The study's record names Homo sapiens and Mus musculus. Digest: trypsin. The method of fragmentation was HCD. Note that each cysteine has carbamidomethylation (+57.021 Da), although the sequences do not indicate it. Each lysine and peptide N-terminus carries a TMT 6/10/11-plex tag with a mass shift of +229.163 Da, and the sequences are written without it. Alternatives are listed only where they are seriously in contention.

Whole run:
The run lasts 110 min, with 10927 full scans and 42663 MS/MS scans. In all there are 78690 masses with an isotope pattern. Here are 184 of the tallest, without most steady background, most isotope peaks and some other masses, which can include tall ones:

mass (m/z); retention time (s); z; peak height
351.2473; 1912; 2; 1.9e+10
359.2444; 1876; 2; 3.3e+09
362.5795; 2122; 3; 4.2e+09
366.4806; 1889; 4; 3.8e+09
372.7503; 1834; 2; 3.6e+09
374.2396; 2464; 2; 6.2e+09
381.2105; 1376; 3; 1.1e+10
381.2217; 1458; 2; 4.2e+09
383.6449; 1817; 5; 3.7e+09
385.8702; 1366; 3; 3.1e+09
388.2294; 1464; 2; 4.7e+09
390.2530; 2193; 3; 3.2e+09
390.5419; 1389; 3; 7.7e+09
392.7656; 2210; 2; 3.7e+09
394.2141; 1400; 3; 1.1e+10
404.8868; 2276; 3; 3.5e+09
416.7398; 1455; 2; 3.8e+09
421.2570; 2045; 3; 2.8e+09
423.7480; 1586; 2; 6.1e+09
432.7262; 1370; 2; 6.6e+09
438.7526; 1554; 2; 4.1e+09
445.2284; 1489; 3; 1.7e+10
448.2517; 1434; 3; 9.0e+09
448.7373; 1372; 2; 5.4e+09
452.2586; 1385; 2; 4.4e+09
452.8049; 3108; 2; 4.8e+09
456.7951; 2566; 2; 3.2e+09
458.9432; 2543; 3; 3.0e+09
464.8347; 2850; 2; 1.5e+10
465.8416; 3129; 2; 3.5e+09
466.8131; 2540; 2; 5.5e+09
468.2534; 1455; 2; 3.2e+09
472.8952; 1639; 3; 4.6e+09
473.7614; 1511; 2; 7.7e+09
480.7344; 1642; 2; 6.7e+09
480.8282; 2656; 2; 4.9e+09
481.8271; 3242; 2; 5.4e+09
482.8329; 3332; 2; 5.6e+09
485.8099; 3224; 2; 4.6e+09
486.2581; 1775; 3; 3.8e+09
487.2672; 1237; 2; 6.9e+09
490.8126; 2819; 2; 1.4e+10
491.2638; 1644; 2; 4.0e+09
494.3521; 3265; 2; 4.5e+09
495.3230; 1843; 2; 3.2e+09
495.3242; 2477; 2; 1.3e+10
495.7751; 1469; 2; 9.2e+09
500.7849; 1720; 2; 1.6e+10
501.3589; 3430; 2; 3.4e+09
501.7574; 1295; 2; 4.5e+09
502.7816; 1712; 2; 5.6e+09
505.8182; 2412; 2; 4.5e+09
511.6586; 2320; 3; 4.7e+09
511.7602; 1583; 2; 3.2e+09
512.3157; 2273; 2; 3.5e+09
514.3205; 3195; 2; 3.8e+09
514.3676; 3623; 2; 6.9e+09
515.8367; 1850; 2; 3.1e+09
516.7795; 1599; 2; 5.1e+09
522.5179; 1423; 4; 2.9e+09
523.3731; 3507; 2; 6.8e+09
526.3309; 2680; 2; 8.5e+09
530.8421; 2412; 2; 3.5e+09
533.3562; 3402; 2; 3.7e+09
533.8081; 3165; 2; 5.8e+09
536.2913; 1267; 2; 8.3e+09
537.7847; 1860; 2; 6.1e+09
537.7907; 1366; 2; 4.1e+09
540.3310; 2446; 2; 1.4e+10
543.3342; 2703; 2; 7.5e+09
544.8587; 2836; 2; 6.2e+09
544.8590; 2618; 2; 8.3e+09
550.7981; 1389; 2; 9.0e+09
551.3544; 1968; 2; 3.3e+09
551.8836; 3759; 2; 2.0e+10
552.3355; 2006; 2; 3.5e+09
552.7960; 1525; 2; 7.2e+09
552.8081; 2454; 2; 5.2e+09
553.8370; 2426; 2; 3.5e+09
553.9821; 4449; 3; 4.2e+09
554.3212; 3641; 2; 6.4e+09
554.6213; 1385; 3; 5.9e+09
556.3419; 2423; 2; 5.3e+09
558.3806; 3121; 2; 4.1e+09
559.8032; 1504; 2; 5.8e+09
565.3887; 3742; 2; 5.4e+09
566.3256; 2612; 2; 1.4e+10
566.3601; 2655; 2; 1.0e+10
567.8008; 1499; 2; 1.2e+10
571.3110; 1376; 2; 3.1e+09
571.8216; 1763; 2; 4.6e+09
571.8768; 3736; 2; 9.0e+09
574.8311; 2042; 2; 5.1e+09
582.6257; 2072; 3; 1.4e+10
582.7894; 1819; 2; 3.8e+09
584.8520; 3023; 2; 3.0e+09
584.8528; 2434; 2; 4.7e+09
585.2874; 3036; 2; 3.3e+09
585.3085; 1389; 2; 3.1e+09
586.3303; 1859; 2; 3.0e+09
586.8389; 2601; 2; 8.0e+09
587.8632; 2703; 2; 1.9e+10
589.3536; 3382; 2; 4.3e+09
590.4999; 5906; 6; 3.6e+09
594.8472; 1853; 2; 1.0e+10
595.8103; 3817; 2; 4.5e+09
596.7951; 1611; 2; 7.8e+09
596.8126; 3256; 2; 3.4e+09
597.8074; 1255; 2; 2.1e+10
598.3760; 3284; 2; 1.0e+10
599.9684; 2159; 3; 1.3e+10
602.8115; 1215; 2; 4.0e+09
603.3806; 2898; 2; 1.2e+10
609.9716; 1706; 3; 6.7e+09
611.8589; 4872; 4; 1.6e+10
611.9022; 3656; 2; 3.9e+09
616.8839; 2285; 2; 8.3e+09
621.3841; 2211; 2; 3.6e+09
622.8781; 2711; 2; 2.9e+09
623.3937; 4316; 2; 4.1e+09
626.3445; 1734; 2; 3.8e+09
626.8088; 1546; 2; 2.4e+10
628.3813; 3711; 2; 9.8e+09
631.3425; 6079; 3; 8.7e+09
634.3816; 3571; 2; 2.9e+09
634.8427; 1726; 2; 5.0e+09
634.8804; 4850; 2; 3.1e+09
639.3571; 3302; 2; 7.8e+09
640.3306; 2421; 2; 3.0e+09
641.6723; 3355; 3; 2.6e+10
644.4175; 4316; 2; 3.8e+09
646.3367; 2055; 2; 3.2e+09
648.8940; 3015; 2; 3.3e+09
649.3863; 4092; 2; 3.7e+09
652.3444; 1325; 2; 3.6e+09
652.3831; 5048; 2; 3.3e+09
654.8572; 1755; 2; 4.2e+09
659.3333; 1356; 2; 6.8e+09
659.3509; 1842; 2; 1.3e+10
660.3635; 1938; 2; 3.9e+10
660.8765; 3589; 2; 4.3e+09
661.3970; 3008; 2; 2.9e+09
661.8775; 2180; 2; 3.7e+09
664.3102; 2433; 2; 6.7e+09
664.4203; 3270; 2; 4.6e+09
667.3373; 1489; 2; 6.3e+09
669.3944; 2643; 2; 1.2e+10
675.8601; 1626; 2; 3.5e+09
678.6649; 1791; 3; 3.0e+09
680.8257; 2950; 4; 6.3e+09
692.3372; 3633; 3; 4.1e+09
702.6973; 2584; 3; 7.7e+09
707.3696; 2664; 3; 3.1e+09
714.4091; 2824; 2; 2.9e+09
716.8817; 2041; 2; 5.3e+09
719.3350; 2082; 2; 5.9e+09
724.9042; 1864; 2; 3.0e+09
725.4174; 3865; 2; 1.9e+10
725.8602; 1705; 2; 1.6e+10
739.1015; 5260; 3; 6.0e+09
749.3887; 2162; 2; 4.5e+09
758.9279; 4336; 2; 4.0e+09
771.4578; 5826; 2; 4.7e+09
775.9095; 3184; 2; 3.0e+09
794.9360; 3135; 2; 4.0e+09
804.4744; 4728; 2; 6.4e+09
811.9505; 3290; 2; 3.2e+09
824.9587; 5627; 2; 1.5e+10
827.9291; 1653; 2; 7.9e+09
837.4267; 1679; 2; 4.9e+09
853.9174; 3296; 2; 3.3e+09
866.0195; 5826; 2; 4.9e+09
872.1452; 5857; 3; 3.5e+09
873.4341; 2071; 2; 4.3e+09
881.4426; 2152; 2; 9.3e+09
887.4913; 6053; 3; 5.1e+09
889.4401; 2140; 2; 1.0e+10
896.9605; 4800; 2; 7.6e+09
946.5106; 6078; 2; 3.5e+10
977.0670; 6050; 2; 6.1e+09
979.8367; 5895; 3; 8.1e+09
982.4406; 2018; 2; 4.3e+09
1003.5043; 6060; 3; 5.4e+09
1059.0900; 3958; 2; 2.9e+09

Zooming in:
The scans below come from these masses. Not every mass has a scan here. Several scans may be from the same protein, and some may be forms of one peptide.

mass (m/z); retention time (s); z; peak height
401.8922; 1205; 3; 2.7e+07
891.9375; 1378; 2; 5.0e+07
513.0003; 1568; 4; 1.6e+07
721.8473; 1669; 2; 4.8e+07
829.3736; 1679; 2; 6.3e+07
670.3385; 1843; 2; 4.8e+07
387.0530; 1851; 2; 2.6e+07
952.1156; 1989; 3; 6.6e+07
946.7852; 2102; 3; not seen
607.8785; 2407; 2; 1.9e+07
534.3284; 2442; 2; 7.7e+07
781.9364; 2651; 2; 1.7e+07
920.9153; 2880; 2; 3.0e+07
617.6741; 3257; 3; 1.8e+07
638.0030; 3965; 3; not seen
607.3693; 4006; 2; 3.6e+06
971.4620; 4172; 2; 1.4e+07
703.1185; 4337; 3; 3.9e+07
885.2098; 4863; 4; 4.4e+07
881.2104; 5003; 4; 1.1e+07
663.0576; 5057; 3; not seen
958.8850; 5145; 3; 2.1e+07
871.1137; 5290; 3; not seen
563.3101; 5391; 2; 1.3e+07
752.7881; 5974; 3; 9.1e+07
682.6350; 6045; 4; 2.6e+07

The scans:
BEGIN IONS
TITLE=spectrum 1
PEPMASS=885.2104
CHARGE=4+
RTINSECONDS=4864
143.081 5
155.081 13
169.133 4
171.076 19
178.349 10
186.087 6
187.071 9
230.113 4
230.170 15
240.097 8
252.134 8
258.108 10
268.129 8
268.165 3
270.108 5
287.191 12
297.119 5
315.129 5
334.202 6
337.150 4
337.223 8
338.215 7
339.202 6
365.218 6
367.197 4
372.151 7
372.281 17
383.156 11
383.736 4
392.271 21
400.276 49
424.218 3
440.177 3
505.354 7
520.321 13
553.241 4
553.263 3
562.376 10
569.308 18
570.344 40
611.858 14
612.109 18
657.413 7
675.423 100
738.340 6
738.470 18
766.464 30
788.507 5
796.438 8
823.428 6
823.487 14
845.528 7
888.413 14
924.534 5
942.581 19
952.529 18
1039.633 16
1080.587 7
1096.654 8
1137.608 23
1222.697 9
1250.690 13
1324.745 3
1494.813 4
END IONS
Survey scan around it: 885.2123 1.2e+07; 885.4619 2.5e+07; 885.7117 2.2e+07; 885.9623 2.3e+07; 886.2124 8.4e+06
Peak identities: no assignments
Plausible peptides: no reliable match

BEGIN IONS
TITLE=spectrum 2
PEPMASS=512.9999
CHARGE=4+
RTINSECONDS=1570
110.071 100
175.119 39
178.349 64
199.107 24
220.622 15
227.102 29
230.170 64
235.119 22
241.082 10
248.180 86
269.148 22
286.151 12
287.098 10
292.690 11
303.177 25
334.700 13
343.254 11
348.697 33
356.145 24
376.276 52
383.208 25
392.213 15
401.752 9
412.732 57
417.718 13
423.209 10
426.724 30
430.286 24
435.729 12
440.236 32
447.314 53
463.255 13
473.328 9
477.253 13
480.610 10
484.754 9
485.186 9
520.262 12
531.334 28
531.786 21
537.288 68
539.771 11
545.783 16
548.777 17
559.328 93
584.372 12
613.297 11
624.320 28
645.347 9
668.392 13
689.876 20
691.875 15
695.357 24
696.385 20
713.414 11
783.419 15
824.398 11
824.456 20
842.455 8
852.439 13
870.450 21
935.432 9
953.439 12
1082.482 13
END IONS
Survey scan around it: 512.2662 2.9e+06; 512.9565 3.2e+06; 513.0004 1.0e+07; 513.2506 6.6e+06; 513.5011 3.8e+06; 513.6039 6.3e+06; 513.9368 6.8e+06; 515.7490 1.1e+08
Peak identities: 175.12 is y1, 303.18 is y2, 440.24 is y3, 220.62 is y3^2, 537.29 is y4, 269.15 is y4^2, 624.32 is y5, 695.36 is y6, 824.40 is y7, 953.44 is y8, 1082.48 is y9, 343.25 is b1, 430.29 is b2, 559.33 is b3, 696.39 is b4, 348.70 is b4^2, 783.42 is b5, 392.21 is b5^2, 870.45 is b6, 435.73 is b6^2, 548.78 is b8^2, 613.30 is b9^2, 286.15 is y2-NH3, 423.21 is y3-NH3, 520.26 is y4-NH3, 935.43 is y8-H2O, 383.21 is b5-H2O^2, 852.44 is b6-H2O, 426.72 is b6-H2O^2, 539.77 is b8-H2O^2, 531.33 is a3, 668.39 is a4, 842.46 is a6, 199.11 is internal PE-CO, 227.10 is internal PE, 235.12 is internal PH, 356.15 is internal PEE, 485.19 is internal PEEE, 110.07 is imm H, 230.17 is whole tag
Plausible peptides:
1. LSEHSSPEEEASPHQR (0.99)

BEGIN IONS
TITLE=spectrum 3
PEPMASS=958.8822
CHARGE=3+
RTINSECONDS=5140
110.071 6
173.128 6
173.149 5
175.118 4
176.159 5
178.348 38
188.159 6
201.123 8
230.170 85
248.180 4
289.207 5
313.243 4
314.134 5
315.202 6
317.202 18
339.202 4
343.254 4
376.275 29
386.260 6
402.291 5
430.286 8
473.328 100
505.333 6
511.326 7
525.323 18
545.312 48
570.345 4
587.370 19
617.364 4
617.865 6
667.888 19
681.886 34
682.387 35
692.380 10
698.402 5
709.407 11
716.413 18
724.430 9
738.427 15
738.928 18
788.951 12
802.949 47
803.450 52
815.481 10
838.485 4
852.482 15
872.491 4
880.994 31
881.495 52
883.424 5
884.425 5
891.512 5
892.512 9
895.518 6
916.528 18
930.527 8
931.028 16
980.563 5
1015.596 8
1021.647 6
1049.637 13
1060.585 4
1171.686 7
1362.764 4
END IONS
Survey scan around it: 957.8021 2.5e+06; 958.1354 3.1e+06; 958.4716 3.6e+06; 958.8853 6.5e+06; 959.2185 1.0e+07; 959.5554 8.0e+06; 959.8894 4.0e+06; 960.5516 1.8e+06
Peak identities: 376.28 is y1, 473.33 is y2, 587.37 is y3, 716.41 is y4, 815.48 is y5, 916.53 is y6, 1015.60 is y7, 1171.69 is y9, 317.20 is b1, 430.29 is b2, 545.31 is b3, 692.38 is b4, 1049.64 is b5, 525.32 is b5^2, 617.36 is b7^2, 1362.76 is b8, 681.89 is b8^2, 738.43 is b9^2, 802.95 is b10^2, 852.48 is b11^2, 880.99 is b12^2, 930.53 is b13^2, 570.35 is y3-NH3, 698.40 is y4-H2O, 289.21 is a1, 402.29 is a2, 1021.65 is a5, 173.13 is internal VT-CO, 201.12 is internal VT, 314.13 is internal PSE, 505.33 is internal FK, 230.17 is whole tag, 617.87 is b7^2 isotope, 682.39 is b8^2 isotope, 738.93 is b9^2 isotope, 803.45 is b10^2 isotope, 881.50 is b12^2 isotope, 931.03 is b13^2 isotope
Plausible peptides:
1. SIDFKPSEIEVGVVTVENPK (0.99)

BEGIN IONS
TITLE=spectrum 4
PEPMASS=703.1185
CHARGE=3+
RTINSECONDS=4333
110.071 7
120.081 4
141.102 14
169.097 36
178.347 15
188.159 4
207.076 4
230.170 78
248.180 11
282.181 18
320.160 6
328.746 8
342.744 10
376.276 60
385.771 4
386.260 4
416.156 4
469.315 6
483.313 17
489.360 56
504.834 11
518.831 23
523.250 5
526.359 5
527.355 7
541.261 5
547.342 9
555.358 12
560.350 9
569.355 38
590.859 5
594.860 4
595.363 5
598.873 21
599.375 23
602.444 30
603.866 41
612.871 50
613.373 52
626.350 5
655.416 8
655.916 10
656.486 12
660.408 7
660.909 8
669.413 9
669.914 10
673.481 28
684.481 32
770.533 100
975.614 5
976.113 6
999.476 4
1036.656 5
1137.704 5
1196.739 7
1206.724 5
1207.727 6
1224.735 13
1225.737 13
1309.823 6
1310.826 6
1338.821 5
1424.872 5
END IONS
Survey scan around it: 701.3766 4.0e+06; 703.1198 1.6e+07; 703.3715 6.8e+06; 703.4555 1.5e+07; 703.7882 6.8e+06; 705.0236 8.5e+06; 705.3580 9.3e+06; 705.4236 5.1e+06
Peak identities: 376.28 is y1, 489.36 is y2, 602.44 is y3, 673.48 is y4, 770.53 is y5, 385.77 is y5^2, 684.48 is b2, 342.74 is b2^2, 483.31 is b5^2, 1036.66 is b6, 518.83 is b6^2, 1137.70 is b7, 569.36 is b7^2, 1224.74 is b8, 612.87 is b8^2, 669.41 is b9^2, 560.35 is b7-H2O^2, 1206.72 is b8-H2O, 603.87 is b8-H2O^2, 660.41 is b9-H2O^2, 656.49 is a2, 1196.74 is a8, 141.10 is internal PA-CO, 169.10 is internal PA, 282.18 is internal IPA, 541.26 is internal PPSATS, 230.17 is whole tag, 613.37 is b8^2 isotope, 660.91 is b9-H2O^2 isotope, 669.91 is b9^2 isotope, 1207.73 is b8-H2O isotope, 1225.74 is b8 isotope
Plausible peptides:
1. PKPPSATSIPAILK (0.99)

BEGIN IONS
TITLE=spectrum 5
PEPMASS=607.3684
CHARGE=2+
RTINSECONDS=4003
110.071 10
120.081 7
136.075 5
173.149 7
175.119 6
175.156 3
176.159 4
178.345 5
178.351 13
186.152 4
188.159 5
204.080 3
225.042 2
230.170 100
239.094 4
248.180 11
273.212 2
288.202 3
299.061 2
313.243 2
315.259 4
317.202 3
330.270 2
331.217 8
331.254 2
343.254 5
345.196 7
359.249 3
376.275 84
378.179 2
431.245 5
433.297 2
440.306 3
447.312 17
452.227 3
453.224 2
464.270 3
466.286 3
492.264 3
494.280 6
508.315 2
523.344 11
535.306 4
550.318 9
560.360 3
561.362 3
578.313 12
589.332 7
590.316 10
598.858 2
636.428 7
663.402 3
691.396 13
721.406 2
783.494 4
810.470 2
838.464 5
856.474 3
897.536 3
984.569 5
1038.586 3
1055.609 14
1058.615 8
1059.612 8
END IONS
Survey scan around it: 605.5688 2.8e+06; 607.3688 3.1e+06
Peak identities: 376.28 is y1, 523.34 is y2, 636.43 is y3, 897.54 is y6, 317.20 is b1, 578.31 is b4, 691.40 is b5, 838.46 is b6, 359.25 is y1-NH3, 550.32 is a4, 663.40 is a5, 810.47 is a6, 598.86 is prec-NH3^2, 120.08 is imm F, 230.17 is whole tag
Plausible peptides:
1. SGFGIFK (0.65)
2. SGGFIFK (0.20)
3. other (0.15)

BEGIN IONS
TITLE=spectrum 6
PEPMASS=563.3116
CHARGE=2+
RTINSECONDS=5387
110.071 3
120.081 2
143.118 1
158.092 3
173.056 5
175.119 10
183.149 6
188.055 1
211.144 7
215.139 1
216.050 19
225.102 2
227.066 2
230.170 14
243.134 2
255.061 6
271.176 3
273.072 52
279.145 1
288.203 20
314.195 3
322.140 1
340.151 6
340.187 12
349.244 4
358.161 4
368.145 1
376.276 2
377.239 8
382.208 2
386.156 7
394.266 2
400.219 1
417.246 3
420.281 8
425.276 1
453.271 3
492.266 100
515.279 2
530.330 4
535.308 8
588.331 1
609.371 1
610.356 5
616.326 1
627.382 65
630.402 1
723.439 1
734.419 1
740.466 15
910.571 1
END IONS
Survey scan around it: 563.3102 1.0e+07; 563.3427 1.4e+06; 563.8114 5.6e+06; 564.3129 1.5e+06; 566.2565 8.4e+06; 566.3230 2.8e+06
Peak identities: no assignments
Plausible peptides: no confident match

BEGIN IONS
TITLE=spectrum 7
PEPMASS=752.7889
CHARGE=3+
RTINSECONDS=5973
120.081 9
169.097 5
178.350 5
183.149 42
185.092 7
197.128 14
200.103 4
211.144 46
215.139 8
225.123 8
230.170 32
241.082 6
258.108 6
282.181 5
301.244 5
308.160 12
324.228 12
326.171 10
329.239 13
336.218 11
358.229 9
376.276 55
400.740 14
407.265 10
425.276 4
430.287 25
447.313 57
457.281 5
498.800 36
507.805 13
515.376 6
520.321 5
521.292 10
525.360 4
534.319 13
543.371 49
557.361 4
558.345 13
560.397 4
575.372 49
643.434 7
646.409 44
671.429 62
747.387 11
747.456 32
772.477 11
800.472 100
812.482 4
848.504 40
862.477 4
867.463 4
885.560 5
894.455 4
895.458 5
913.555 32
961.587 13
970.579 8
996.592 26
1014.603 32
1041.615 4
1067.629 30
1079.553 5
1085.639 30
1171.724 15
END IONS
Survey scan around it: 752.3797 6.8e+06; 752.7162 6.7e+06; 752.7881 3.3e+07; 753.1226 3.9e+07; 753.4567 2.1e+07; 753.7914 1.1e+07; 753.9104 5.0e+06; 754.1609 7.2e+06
Peak identities: 376.28 is y1, 447.31 is y2, 575.37 is y3, 646.41 is y4, 747.46 is y5, 848.50 is y6, 961.59 is y7, 1171.72 is y9, 329.24 is b1, 430.29 is b2, 543.37 is b3, 671.43 is b4, 800.47 is b5, 913.56 is b6, 1014.60 is b7, 1085.64 is b8, 557.36 is y3-H2O, 558.35 is y3-NH3, 525.36 is b3-H2O, 996.59 is b7-H2O, 1067.63 is b8-H2O, 301.24 is a1, 515.38 is a3, 643.43 is a4, 772.48 is a5, 885.56 is a6, 169.10 is internal AP, 183.15 is internal PL-CO, 197.13 is internal TI-H2O, 200.10 is internal AQ, 211.14 is internal PL, 215.14 is internal TI, 258.11 is internal QE, 282.18 is internal APL, 324.23 is internal PLL, 425.28 is internal PLLT, 230.17 is whole tag
Plausible peptides:
1. VTIQELTAPLLTTAQAK (0.99)

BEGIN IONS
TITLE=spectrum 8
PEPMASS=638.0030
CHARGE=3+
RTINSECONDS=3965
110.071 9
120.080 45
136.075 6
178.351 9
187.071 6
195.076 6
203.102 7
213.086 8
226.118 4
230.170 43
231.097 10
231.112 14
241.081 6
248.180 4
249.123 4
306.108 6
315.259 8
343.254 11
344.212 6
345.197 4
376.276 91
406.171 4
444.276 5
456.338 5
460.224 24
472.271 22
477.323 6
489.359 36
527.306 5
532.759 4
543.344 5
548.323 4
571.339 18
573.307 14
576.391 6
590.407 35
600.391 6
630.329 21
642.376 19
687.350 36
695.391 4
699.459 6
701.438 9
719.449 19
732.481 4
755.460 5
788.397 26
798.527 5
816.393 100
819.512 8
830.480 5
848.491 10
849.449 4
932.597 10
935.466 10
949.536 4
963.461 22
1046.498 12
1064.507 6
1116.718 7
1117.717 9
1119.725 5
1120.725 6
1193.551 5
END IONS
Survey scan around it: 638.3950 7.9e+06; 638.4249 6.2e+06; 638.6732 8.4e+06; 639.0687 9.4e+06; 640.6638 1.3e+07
Peak identities: 376.28 is y1, 489.36 is y2, 590.41 is y3, 719.45 is y4, 848.49 is y5, 949.54 is y6, 345.20 is b1, 460.22 is b2, 573.31 is b3, 630.33 is b4, 687.35 is b5, 816.39 is b6, 963.46 is b7, 1064.51 is b8, 1193.55 is b9, 701.44 is y4-H2O, 830.48 is y5-H2O, 1046.50 is b8-H2O, 788.40 is a6, 935.47 is a7, 187.07 is internal GE, 203.10 is internal TE-CO, 213.09 is internal TE-H2O, 231.10 is internal TE, 231.11 is internal FT-H2O, 249.12 is internal FT, 120.08 is imm F, 230.17 is whole tag
Plausible peptides:
1. DDLGGEFTEETIK (0.99)

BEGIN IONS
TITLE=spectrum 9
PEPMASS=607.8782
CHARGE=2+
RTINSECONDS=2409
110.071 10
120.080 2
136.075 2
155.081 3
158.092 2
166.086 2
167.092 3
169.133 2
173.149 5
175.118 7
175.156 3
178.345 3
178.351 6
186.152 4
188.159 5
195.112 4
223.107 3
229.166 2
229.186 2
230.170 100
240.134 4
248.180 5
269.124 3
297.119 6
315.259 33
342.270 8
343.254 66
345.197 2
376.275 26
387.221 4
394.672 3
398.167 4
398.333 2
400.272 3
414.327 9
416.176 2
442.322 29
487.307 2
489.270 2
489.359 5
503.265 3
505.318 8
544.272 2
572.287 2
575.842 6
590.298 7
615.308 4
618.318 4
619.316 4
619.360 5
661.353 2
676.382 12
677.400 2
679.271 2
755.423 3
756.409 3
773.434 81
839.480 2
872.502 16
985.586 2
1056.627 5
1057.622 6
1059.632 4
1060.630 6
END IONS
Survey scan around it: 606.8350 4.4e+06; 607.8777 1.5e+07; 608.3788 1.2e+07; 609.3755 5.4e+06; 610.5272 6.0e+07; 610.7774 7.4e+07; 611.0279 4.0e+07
Peak identities: 376.28 is y1, 505.32 is y2, 619.36 is y3, 676.38 is y4, 773.43 is y5, 387.22 is y5^2, 872.50 is y6, 343.25 is b1, 442.32 is b2, 839.48 is b6, 487.31 is y2-H2O, 755.42 is y5-H2O, 756.41 is y5-NH3, 315.26 is a1, 414.33 is a2, 155.08 is internal PG, 269.12 is internal PGN, 398.17 is internal PGNE, 230.17 is whole tag
Plausible peptides:
1. IVPGNEK (0.99)

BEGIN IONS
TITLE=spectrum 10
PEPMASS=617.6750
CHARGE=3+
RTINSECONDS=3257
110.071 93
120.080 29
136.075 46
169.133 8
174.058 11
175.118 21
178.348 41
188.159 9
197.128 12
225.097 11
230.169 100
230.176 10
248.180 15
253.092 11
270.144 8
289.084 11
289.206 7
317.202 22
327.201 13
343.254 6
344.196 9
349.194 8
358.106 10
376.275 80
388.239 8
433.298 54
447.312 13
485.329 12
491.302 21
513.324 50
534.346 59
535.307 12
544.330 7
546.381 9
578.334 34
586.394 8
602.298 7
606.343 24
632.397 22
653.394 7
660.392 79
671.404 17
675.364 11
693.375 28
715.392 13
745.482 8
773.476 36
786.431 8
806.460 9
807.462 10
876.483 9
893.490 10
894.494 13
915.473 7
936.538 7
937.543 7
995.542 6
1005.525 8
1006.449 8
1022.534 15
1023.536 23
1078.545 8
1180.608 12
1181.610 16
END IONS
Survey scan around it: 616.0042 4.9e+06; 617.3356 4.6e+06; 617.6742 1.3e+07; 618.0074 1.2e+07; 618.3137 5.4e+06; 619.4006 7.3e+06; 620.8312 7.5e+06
Peak identities: 376.28 is y1, 433.30 is y2, 534.35 is y3, 671.40 is y4, 786.43 is y5, 915.47 is y6, 1078.55 is y7, 317.20 is b1, 513.32 is b3, 660.39 is b4, 773.48 is b5, 936.54 is b6, 1180.61 is b8, 653.39 is y4-H2O, 327.20 is y4-H2O^2, 289.21 is a1, 485.33 is a3, 632.40 is a4, 745.48 is a5, 169.13 is internal PV-CO, 197.13 is internal PV, 225.10 is internal DH-CO, 253.09 is internal DH, 344.20 is internal PVF, 110.07 is imm H, 120.08 is imm F, 136.08 is imm Y, 230.17 is whole tag, 937.54 is b6 isotope, 1181.61 is b8 isotope
Plausible peptides:
1. SPVFLYEDHTGK (0.99)

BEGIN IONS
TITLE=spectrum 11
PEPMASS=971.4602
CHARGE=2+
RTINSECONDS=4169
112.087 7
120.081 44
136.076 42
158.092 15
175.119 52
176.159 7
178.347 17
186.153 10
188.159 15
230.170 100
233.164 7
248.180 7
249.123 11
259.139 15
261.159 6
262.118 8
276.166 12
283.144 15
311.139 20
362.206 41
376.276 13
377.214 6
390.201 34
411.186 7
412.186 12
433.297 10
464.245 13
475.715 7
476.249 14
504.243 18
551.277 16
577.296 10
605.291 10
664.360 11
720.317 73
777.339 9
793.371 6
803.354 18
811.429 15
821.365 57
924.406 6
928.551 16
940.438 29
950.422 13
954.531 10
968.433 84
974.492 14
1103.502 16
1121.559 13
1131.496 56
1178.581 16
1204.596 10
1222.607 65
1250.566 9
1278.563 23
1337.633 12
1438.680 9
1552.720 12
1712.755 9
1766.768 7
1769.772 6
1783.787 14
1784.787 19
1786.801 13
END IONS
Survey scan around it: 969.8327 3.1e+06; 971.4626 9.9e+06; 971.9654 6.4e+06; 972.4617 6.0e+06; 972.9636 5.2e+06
Peak identities: 175.12 is y1, 276.17 is y2, 377.21 is y3, 464.25 is y4, 551.28 is y5, 664.36 is y6, 811.43 is y7, 974.49 is y8, 1121.56 is y9, 1222.61 is y10, 1337.63 is y11, 1438.68 is y12, 1552.72 is y13, 390.20 is b1, 504.24 is b2, 605.29 is b3, 720.32 is b4, 821.37 is b5, 968.43 is b6, 1131.50 is b7, 1278.56 is b8, 158.09 is y1-NH3, 259.14 is y2-NH3, 1204.60 is y10-H2O, 803.35 is b5-H2O, 950.42 is b6-H2O, 362.21 is a1, 476.25 is a2, 577.30 is a3, 793.37 is a5, 940.44 is a6, 1103.50 is a7, 1250.57 is a8, 233.16 is internal FI-CO, 249.12 is internal TF, 261.16 is internal FI, 283.14 is internal FY-CO, 311.14 is internal FY, 412.19 is internal TFY, 112.09 is imm R-NH3, 120.08 is imm F, 136.08 is imm Y, 230.17 is whole tag
Plausible peptides:
1. CNTDTFYFISSTTR (0.99)

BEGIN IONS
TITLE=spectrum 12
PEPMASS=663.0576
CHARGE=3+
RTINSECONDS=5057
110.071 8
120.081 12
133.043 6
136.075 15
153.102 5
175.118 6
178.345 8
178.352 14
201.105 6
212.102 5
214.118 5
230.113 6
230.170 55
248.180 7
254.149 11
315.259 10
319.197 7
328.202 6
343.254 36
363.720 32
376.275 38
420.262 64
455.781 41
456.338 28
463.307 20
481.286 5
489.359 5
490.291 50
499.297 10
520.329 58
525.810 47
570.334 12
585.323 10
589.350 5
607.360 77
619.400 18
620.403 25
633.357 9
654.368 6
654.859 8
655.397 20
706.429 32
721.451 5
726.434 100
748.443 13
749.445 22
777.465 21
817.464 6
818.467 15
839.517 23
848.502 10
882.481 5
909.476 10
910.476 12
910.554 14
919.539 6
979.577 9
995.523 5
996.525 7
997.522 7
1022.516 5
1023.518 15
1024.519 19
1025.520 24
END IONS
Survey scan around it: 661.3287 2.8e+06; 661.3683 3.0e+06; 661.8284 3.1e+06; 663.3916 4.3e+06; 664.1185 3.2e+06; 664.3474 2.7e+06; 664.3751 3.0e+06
Peak identities: 376.28 is y1, 463.31 is y2, 520.33 is y3, 607.36 is y4, 706.43 is y5, 777.47 is y6, 848.50 is y7, 919.54 is y8, 343.25 is b1, 655.40 is b5, 726.43 is b6, 839.52 is b7, 910.55 is b8, 589.35 is y4-H2O, 979.58 is b9-H2O, 315.26 is a1, 212.10 is internal TGA-H2O, 214.12 is internal AAA, 230.11 is internal TGA, 230.17 is whole tag
Plausible peptides:
1. IPGTGALASAAAAVSGSK (0.99)

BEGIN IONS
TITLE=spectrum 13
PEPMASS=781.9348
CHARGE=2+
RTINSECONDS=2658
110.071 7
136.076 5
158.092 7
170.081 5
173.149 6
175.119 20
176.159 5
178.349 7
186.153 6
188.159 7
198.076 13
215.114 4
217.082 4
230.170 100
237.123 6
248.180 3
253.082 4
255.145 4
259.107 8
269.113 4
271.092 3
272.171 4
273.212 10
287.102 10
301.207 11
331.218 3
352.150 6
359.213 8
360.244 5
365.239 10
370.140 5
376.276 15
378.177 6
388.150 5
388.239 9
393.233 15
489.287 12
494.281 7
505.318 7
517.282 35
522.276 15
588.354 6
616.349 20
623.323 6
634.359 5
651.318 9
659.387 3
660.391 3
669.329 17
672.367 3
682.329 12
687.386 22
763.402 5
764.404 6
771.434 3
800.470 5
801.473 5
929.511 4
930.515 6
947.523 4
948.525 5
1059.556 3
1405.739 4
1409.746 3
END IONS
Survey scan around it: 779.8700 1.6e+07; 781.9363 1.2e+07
Peak identities: 376.28 is y1, 505.32 is y2, 634.36 is y3, 763.40 is y4, 947.52 is y6, 301.21 is b1, 388.24 is b2, 517.28 is b3, 616.35 is b4, 687.39 is b5, 800.47 is b6, 929.51 is b7, 623.32 is y9-NH3^2, 273.21 is a1, 360.24 is a2, 489.29 is a3, 588.35 is a4, 659.39 is a5, 230.17 is whole tag, 948.53 is y6 isotope
Plausible peptides:
1. ASEVAIEEEK (0.99)

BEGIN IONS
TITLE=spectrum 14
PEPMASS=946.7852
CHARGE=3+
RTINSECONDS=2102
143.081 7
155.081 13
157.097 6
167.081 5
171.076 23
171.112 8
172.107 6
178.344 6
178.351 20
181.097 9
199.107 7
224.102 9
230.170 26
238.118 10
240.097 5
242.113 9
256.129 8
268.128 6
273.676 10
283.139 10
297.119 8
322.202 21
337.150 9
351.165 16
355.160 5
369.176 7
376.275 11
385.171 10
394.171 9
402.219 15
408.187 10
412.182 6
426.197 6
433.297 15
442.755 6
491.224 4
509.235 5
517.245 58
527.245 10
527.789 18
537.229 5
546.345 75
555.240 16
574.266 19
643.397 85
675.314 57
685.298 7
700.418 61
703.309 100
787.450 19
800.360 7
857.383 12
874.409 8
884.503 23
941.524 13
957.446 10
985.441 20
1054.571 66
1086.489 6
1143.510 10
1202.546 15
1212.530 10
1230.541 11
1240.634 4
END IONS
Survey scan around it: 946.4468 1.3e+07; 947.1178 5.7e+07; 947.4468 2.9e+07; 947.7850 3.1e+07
Peak identities: 376.28 is y1, 433.30 is y2, 546.35 is y3, 273.68 is y3^2, 643.40 is y4, 322.20 is y4^2, 700.42 is y5, 787.45 is y6, 884.50 is y7, 442.76 is y7^2, 941.52 is y8, 1054.57 is y9, 527.79 is y9^2, 1240.63 is y11, 402.22 is b2, 517.25 is b3, 574.27 is b4, 703.31 is b5, 800.36 is b6, 857.38 is b7, 985.44 is b8, 1086.49 is b9, 1143.51 is b10, 1230.54 is b11, 685.30 is b5-H2O, 1212.53 is b11-H2O, 675.31 is a5, 957.45 is a8, 1202.55 is a11, 143.08 is internal P[Oxidation]G-CO, 155.08 is internal PG, 171.08 is internal P[Oxidation]G, 171.11 is internal PT-CO, 181.10 is internal PT-H2O, 199.11 is internal PT, 224.10 is internal GPS-H2O, 238.12 is internal GPT-H2O, 242.11 is internal GPS, 256.13 is internal GPT, 268.13 is internal P[Oxidation]GP, 283.14 is internal PGQ, 355.16 is internal SP[Oxidation]GP, 369.18 is internal P[Oxidation]GPT, 385.17 is internal PTGE, 412.18 is internal EPGQ, 426.20 is internal P[Oxidation]GPTG, 509.24 is internal P[Oxidation]GPSGP, 555.24 is internal P[Oxidation]GPTGE, 230.17 is whole tag
Plausible peptides:
1. GDDGEPGQTGSP[Oxidation]GPTGEP[Oxidation]GPSGPP[Oxidation]GK (0.65)
2. other (0.35)

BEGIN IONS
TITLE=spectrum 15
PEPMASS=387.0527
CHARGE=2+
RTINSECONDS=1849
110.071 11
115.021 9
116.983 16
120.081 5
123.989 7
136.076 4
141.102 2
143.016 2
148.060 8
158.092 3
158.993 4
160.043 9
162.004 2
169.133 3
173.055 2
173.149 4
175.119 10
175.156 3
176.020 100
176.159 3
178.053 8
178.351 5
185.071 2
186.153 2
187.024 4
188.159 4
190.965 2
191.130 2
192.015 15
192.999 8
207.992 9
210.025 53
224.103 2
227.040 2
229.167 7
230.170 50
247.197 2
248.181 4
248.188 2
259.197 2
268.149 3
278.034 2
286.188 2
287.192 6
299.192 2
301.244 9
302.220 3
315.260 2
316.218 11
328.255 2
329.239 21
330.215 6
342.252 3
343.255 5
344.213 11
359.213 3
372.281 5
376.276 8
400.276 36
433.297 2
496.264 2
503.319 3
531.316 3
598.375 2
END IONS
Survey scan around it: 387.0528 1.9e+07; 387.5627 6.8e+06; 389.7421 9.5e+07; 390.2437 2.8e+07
Peak identities: no assignments
Plausible peptides: no confident match

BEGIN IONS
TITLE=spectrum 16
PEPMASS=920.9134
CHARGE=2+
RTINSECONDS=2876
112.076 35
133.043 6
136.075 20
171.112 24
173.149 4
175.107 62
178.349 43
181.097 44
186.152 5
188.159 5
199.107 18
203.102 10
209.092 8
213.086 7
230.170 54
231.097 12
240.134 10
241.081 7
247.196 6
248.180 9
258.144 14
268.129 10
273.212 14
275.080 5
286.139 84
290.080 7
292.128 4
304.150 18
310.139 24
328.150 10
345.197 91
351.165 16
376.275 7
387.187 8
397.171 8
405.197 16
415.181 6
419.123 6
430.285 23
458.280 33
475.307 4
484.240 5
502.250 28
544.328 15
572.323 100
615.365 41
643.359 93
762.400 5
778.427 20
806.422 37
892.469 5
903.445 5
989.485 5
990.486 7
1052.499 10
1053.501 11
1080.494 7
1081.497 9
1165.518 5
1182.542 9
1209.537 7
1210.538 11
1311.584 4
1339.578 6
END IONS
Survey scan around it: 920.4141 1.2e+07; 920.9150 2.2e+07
Peak identities: no assignments
Plausible peptides: unknown

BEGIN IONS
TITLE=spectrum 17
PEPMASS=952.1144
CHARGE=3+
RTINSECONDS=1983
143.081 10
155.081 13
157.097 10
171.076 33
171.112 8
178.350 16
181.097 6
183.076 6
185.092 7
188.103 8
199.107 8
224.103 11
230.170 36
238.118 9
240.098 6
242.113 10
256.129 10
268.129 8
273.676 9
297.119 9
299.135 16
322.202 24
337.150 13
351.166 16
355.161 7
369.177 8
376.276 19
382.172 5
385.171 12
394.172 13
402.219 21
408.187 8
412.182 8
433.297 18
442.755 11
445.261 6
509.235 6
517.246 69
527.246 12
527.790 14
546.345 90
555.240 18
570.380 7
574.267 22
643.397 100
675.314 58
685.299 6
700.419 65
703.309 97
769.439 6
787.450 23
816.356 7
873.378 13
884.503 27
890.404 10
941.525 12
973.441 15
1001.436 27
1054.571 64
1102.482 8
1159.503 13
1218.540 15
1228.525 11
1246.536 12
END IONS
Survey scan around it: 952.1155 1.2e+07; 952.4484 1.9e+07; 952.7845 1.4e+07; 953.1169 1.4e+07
Peak identities: 376.28 is y1, 433.30 is y2, 546.35 is y3, 273.68 is y3^2, 643.40 is y4, 322.20 is y4^2, 700.42 is y5, 787.45 is y6, 884.50 is y7, 442.76 is y7^2, 941.53 is y8, 1054.57 is y9, 527.79 is y9^2, 402.22 is b2, 517.25 is b3, 574.27 is b4, 703.31 is b5, 816.36 is b6, 873.38 is b7, 1001.44 is b8, 1102.48 is b9, 1159.50 is b10, 1246.54 is b11, 769.44 is y6-H2O, 685.30 is b5-H2O, 1228.53 is b11-H2O, 675.31 is a5, 973.44 is a8, 1218.54 is a11, 143.08 is internal P[Oxidation]G-CO, 155.08 is internal GP, 157.10 is internal PS-CO, 171.08 is internal P[Oxidation]G, 171.11 is internal PT-CO, 181.10 is internal PT-H2O, 185.09 is internal PS, 199.11 is internal PT, 224.10 is internal GPS-H2O, 238.12 is internal GPT-H2O, 242.11 is internal GPS, 256.13 is internal GPT, 268.13 is internal P[Oxidation]GP, 299.14 is internal P[Oxidation]GQ, 355.16 is internal SP[Oxidation]GP, 369.18 is internal P[Oxidation]GPT, 385.17 is internal PTGE, 412.18 is internal P[Oxidation]GPSG, 509.24 is internal P[Oxidation]GPSGP, 555.24 is internal P[Oxidation]GPTGE, 230.17 is whole tag
Plausible peptides:
1. GDDGEP[Oxidation]GQTGSP[Oxidation]GPTGEP[Oxidation]GPSGPP[Oxidation]GK (0.70)
2. other (0.30)

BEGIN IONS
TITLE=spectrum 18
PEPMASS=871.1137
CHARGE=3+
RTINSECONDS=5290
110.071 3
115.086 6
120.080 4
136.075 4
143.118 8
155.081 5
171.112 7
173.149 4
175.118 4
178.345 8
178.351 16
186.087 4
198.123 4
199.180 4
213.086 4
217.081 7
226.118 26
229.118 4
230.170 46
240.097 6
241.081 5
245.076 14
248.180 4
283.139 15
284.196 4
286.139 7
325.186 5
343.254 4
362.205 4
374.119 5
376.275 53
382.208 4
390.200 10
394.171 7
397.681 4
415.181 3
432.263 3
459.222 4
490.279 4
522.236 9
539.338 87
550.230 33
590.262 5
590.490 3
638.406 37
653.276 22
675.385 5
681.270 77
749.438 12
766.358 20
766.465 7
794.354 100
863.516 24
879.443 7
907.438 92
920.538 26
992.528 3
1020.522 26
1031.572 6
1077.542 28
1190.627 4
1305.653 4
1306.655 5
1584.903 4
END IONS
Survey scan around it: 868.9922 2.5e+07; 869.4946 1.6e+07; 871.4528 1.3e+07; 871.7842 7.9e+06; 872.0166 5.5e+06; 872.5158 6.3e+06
Peak identities: 376.28 is y1, 539.34 is y2, 638.41 is y3, 766.47 is y4, 863.52 is y5, 432.26 is y5^2, 920.54 is y6, 390.20 is b1, 550.23 is b2, 681.27 is b3, 794.35 is b4, 907.44 is b5, 1020.52 is b6, 1077.54 is b7, 1190.63 is b8, 1305.65 is b9, 749.44 is y4-NH3, 362.21 is a1, 522.24 is a2, 653.28 is a3, 766.36 is a4, 879.44 is a5, 992.53 is a6, 143.12 is internal IG-CO, 155.08 is internal GP, 171.11 is internal IG, 186.09 is internal QG, 198.12 is internal PQ-CO, 217.08 is internal DE-CO, 226.12 is internal PQ, 229.12 is internal ID, 245.08 is internal DE, 283.14 is internal QGP, 284.20 is internal LIG, 286.14 is internal GID, 325.19 is internal PQV, 374.12 is internal DEE, 382.21 is internal GPQV, 415.18 is internal GIDE, 136.08 is imm Y, 230.17 is whole tag, 1306.66 is b9 isotope
Plausible peptides:
1. CCMILIGIDEEQGPQVYK (0.99)

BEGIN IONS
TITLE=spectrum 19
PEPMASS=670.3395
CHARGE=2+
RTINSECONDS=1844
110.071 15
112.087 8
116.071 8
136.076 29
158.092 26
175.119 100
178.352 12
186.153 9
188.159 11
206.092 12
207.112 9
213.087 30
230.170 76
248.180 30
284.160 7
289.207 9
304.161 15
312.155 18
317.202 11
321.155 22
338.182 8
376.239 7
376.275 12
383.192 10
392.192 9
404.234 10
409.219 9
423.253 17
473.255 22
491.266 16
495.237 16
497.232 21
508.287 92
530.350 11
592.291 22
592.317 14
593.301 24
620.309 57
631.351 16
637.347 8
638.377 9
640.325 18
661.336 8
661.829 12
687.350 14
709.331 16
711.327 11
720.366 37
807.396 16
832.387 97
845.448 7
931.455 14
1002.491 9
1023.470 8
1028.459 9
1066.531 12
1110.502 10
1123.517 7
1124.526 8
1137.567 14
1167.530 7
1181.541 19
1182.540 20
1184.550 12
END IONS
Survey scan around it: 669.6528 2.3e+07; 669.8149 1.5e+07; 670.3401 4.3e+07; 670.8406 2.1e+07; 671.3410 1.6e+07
Peak identities: 175.12 is y1, 338.18 is y2, 409.22 is y3, 508.29 is y4, 720.37 is y6, 1023.47 is y9, 317.20 is b1, 404.23 is b2, 491.27 is b3, 620.31 is b4, 832.39 is b6, 931.46 is b7, 1002.49 is b8, 158.09 is y1-NH3, 321.16 is y2-NH3, 392.19 is y3-NH3, 473.26 is b3-H2O, 289.21 is a1, 376.24 is a2, 592.32 is a4, 661.34 is prec-H2O^2, 661.83 is prec-NH3^2, 213.09 is internal PD, 312.16 is internal PDV, 383.19 is internal PDVA, 112.09 is imm R-NH3, 136.08 is imm Y, 230.17 is whole tag
Plausible peptides:
1. SSSEPDVAYR (0.99)

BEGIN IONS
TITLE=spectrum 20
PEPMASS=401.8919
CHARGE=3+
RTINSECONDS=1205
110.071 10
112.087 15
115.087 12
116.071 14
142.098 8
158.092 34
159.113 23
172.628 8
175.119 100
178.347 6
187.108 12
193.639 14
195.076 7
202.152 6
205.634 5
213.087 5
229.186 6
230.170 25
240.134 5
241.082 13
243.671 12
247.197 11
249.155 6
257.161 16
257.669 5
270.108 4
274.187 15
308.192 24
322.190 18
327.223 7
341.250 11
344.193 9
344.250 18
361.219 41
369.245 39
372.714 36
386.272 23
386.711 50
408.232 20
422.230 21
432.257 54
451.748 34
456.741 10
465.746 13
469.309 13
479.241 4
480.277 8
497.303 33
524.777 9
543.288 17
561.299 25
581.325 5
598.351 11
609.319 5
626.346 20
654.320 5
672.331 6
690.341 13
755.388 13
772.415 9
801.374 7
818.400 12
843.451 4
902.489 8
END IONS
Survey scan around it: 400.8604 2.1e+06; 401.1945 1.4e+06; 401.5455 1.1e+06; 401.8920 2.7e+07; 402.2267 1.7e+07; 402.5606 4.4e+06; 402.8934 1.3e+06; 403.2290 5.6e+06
Peak identities: 175.12 is y1, 274.19 is y2, 361.22 is y3, 432.26 is y4, 561.30 is y5, 690.34 is y6, 818.40 is y7, 386.27 is b1, 193.64 is b1^2, 257.67 is b2^2, 322.19 is b3^2, 772.42 is b4, 386.71 is b4^2, 843.45 is b5, 422.23 is b5^2, 465.75 is b6^2, 158.09 is y1-NH3, 257.16 is y2-NH3, 344.19 is y3-NH3, 543.29 is y5-H2O, 672.33 is y6-H2O, 801.37 is y7-NH3, 497.30 is b2-NH3, 249.16 is b2-NH3^2, 626.35 is b3-NH3, 755.39 is b4-NH3, 456.74 is b6-H2O^2, 159.11 is internal SV-CO, 187.11 is internal SV, 112.09 is imm R-NH3, 230.17 is whole tag
Plausible peptides:
1. RQEEASVR (0.99)

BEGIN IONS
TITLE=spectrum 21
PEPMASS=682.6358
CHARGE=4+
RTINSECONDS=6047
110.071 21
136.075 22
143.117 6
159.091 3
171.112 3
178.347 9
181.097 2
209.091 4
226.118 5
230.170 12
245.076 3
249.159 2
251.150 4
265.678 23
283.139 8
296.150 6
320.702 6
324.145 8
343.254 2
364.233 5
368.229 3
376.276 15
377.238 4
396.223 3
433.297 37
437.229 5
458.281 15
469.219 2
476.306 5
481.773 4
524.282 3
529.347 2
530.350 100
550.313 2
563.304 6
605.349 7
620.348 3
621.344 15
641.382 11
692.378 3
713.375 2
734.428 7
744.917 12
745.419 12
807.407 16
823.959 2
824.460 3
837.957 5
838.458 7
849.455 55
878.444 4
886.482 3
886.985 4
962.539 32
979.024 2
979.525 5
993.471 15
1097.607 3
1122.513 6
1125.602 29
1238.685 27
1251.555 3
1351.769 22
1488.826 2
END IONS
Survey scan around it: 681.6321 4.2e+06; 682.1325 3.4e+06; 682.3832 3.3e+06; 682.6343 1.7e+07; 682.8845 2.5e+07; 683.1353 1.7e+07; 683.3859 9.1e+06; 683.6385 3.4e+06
Peak identities: 376.28 is y1, 433.30 is y2, 530.35 is y3, 265.68 is y3^2, 343.25 is b1, 458.28 is b2, 621.34 is b3, 734.43 is b4, 849.46 is b5, 962.54 is b6, 1125.60 is b7, 1238.69 is b8, 1351.77 is b9, 1488.83 is b10, 744.92 is b10^2, 837.96 is b11^2, 886.48 is b12^2, 979.02 is b14^2, 641.38 is y4-NH3, 1097.61 is a7, 143.12 is internal GL-CO, 171.11 is internal GL, 226.12 is internal PQ, 251.15 is internal IH, 283.14 is internal PQG, 296.15 is internal HW-CO, 324.15 is internal HW, 364.23 is internal LIH, 396.22 is internal PQGL, 437.23 is internal IHW, 469.22 is internal WPQG, 524.28 is internal PQGLQ, 550.31 is internal LIHW, 110.07 is imm H, 136.08 is imm Y, 159.09 is imm W, 230.17 is whole tag, 745.42 is b10^2 isotope, 838.46 is b11^2 isotope, 886.99 is b12^2 isotope, 979.53 is b14^2 isotope
Plausible peptides:
1. LDYLDLYLIHWPQGLQPGK (0.99)

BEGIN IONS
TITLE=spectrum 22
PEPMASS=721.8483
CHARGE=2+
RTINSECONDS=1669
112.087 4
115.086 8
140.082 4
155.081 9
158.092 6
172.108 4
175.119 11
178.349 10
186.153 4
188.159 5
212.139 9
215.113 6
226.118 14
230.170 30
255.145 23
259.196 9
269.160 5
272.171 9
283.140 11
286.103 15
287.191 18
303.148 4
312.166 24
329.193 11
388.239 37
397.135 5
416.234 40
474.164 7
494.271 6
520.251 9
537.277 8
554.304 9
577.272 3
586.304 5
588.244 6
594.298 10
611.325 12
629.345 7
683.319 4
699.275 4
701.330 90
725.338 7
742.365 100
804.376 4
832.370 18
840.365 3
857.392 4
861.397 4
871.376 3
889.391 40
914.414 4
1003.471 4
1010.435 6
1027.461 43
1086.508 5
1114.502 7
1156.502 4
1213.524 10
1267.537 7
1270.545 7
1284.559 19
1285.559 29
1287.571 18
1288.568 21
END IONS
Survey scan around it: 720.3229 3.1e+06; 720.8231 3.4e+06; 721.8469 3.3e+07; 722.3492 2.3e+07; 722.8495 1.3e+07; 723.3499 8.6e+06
Peak identities: 175.12 is y1, 272.17 is y2, 329.19 is y3, 554.30 is y5, 611.33 is y6, 742.37 is y7, 857.39 is y8, 914.41 is y9, 1027.46 is y10, 1156.50 is y11, 287.19 is b1, 416.23 is b2, 586.30 is b4, 701.33 is b5, 832.37 is b6, 889.39 is b7, 1114.50 is b9, 158.09 is y1-NH3, 255.15 is y2-NH3, 312.17 is y3-NH3, 537.28 is y5-NH3, 594.30 is y6-NH3, 725.34 is y7-NH3, 840.37 is y8-NH3, 1010.44 is y10-NH3, 683.32 is b5-H2O, 871.38 is b7-H2O, 259.20 is a1, 388.24 is a2, 804.38 is a6, 861.40 is a7, 1086.51 is a9, 155.08 is internal GP, 226.12 is internal PQ, 283.14 is internal GPQ, 286.10 is internal P[Oxidation]GD, 474.16 is internal P[Oxidation]GDMG, 112.09 is imm R-NH3, 230.17 is whole tag
Plausible peptides:
1. GEP[Oxidation]GDMGPQGPR (0.99)

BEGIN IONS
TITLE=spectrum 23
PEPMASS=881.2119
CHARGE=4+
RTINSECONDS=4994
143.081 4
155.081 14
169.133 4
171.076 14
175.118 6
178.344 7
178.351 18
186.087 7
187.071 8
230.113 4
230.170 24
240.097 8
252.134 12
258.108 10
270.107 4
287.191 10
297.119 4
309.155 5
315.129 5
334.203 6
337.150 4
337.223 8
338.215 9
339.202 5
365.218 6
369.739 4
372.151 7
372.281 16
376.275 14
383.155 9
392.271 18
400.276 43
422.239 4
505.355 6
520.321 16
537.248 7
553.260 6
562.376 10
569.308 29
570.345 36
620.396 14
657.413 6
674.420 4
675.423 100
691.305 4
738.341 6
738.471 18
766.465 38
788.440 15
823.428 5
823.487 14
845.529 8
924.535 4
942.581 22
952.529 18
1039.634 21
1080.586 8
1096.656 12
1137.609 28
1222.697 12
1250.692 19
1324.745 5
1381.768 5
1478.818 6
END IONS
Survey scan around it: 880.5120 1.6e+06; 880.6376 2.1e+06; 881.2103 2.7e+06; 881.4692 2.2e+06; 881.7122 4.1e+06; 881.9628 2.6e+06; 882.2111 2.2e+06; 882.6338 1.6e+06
Peak identities: no assignments
Plausible peptides: unidentified

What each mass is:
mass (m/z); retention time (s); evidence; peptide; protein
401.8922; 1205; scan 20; RQEEASVR; PPP1R18
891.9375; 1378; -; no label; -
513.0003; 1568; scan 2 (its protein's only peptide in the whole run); LSEHSSPEEEASPHQR; PPP1R1B (rests on one peptide)
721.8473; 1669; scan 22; GEP[Oxidation]GDMGPQGPR; Col5a1
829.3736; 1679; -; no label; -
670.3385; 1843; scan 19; SSSEPDVAYR; Col5a1
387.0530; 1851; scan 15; no label; -
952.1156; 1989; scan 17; GDDGEP[Oxidation]GQTGSP[Oxidation]GPTGEP[Oxidation]GPSGPP[Oxidation]GK (uncertain); Col5a1, if the peptide is right
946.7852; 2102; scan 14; GDDGEPGQTGSP[Oxidation]GPTGEP[Oxidation]GPSGPP[Oxidation]GK (uncertain); Col5a1, if the peptide is right
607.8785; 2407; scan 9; IVPGNEK; DNTTIP2
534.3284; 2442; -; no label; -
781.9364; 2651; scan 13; ASEVAIEEEK; DNTTIP2
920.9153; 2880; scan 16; no label; -
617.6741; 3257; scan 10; SPVFLYEDHTGK; Col5a1
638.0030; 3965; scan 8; DDLGGEFTEETIK; Col5a1
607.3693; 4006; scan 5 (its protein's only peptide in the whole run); SGFGIFK (uncertain); Naga, if the peptide is right (rests on one peptide)
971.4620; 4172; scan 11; CNTDTFYFISSTTR; AFG2A
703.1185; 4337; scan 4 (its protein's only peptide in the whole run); PKPPSATSIPAILK; PRPF19 (rests on one peptide)
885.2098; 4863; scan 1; no label; -
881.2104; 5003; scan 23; no label; -
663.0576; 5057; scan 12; IPGTGALASAAAAVSGSK; RTN2
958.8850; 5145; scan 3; SIDFKPSEIEVGVVTVENPK; PSMA6
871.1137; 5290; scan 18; CCMILIGIDEEQGPQVYK; PSMA6
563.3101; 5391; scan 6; no label; -
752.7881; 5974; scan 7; VTIQELTAPLLTTAQAK; BECN1
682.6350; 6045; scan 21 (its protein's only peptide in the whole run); LDYLDLYLIHWPQGLQPGK; Akr1b8 (rests on one peptide)

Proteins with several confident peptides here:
- Scans 3 and 18: 2 peptides of Proteasome subunit alpha type-6 (PSMA6, P60900). These scans cover residues 136-153 and 207-226 of its 246 residues.
- Scans 8, 10, 19 and 22: 4 peptides of Collagen alpha-1(V) chain (Col5a1, O88207, Mus musculus). These scans cover residues 67-76, 135-146, 394-406 and 583-594 of its 1838 residues. Scans 14 and 17 may belong here too.
- Scans 9 and 13: 2 peptides of Deoxynucleotidyltransferase terminal-interacting protein 2 (DNTTIP2, Q5QJE6). These scans cover residues 221-227 and 511-520 of its 756 residues.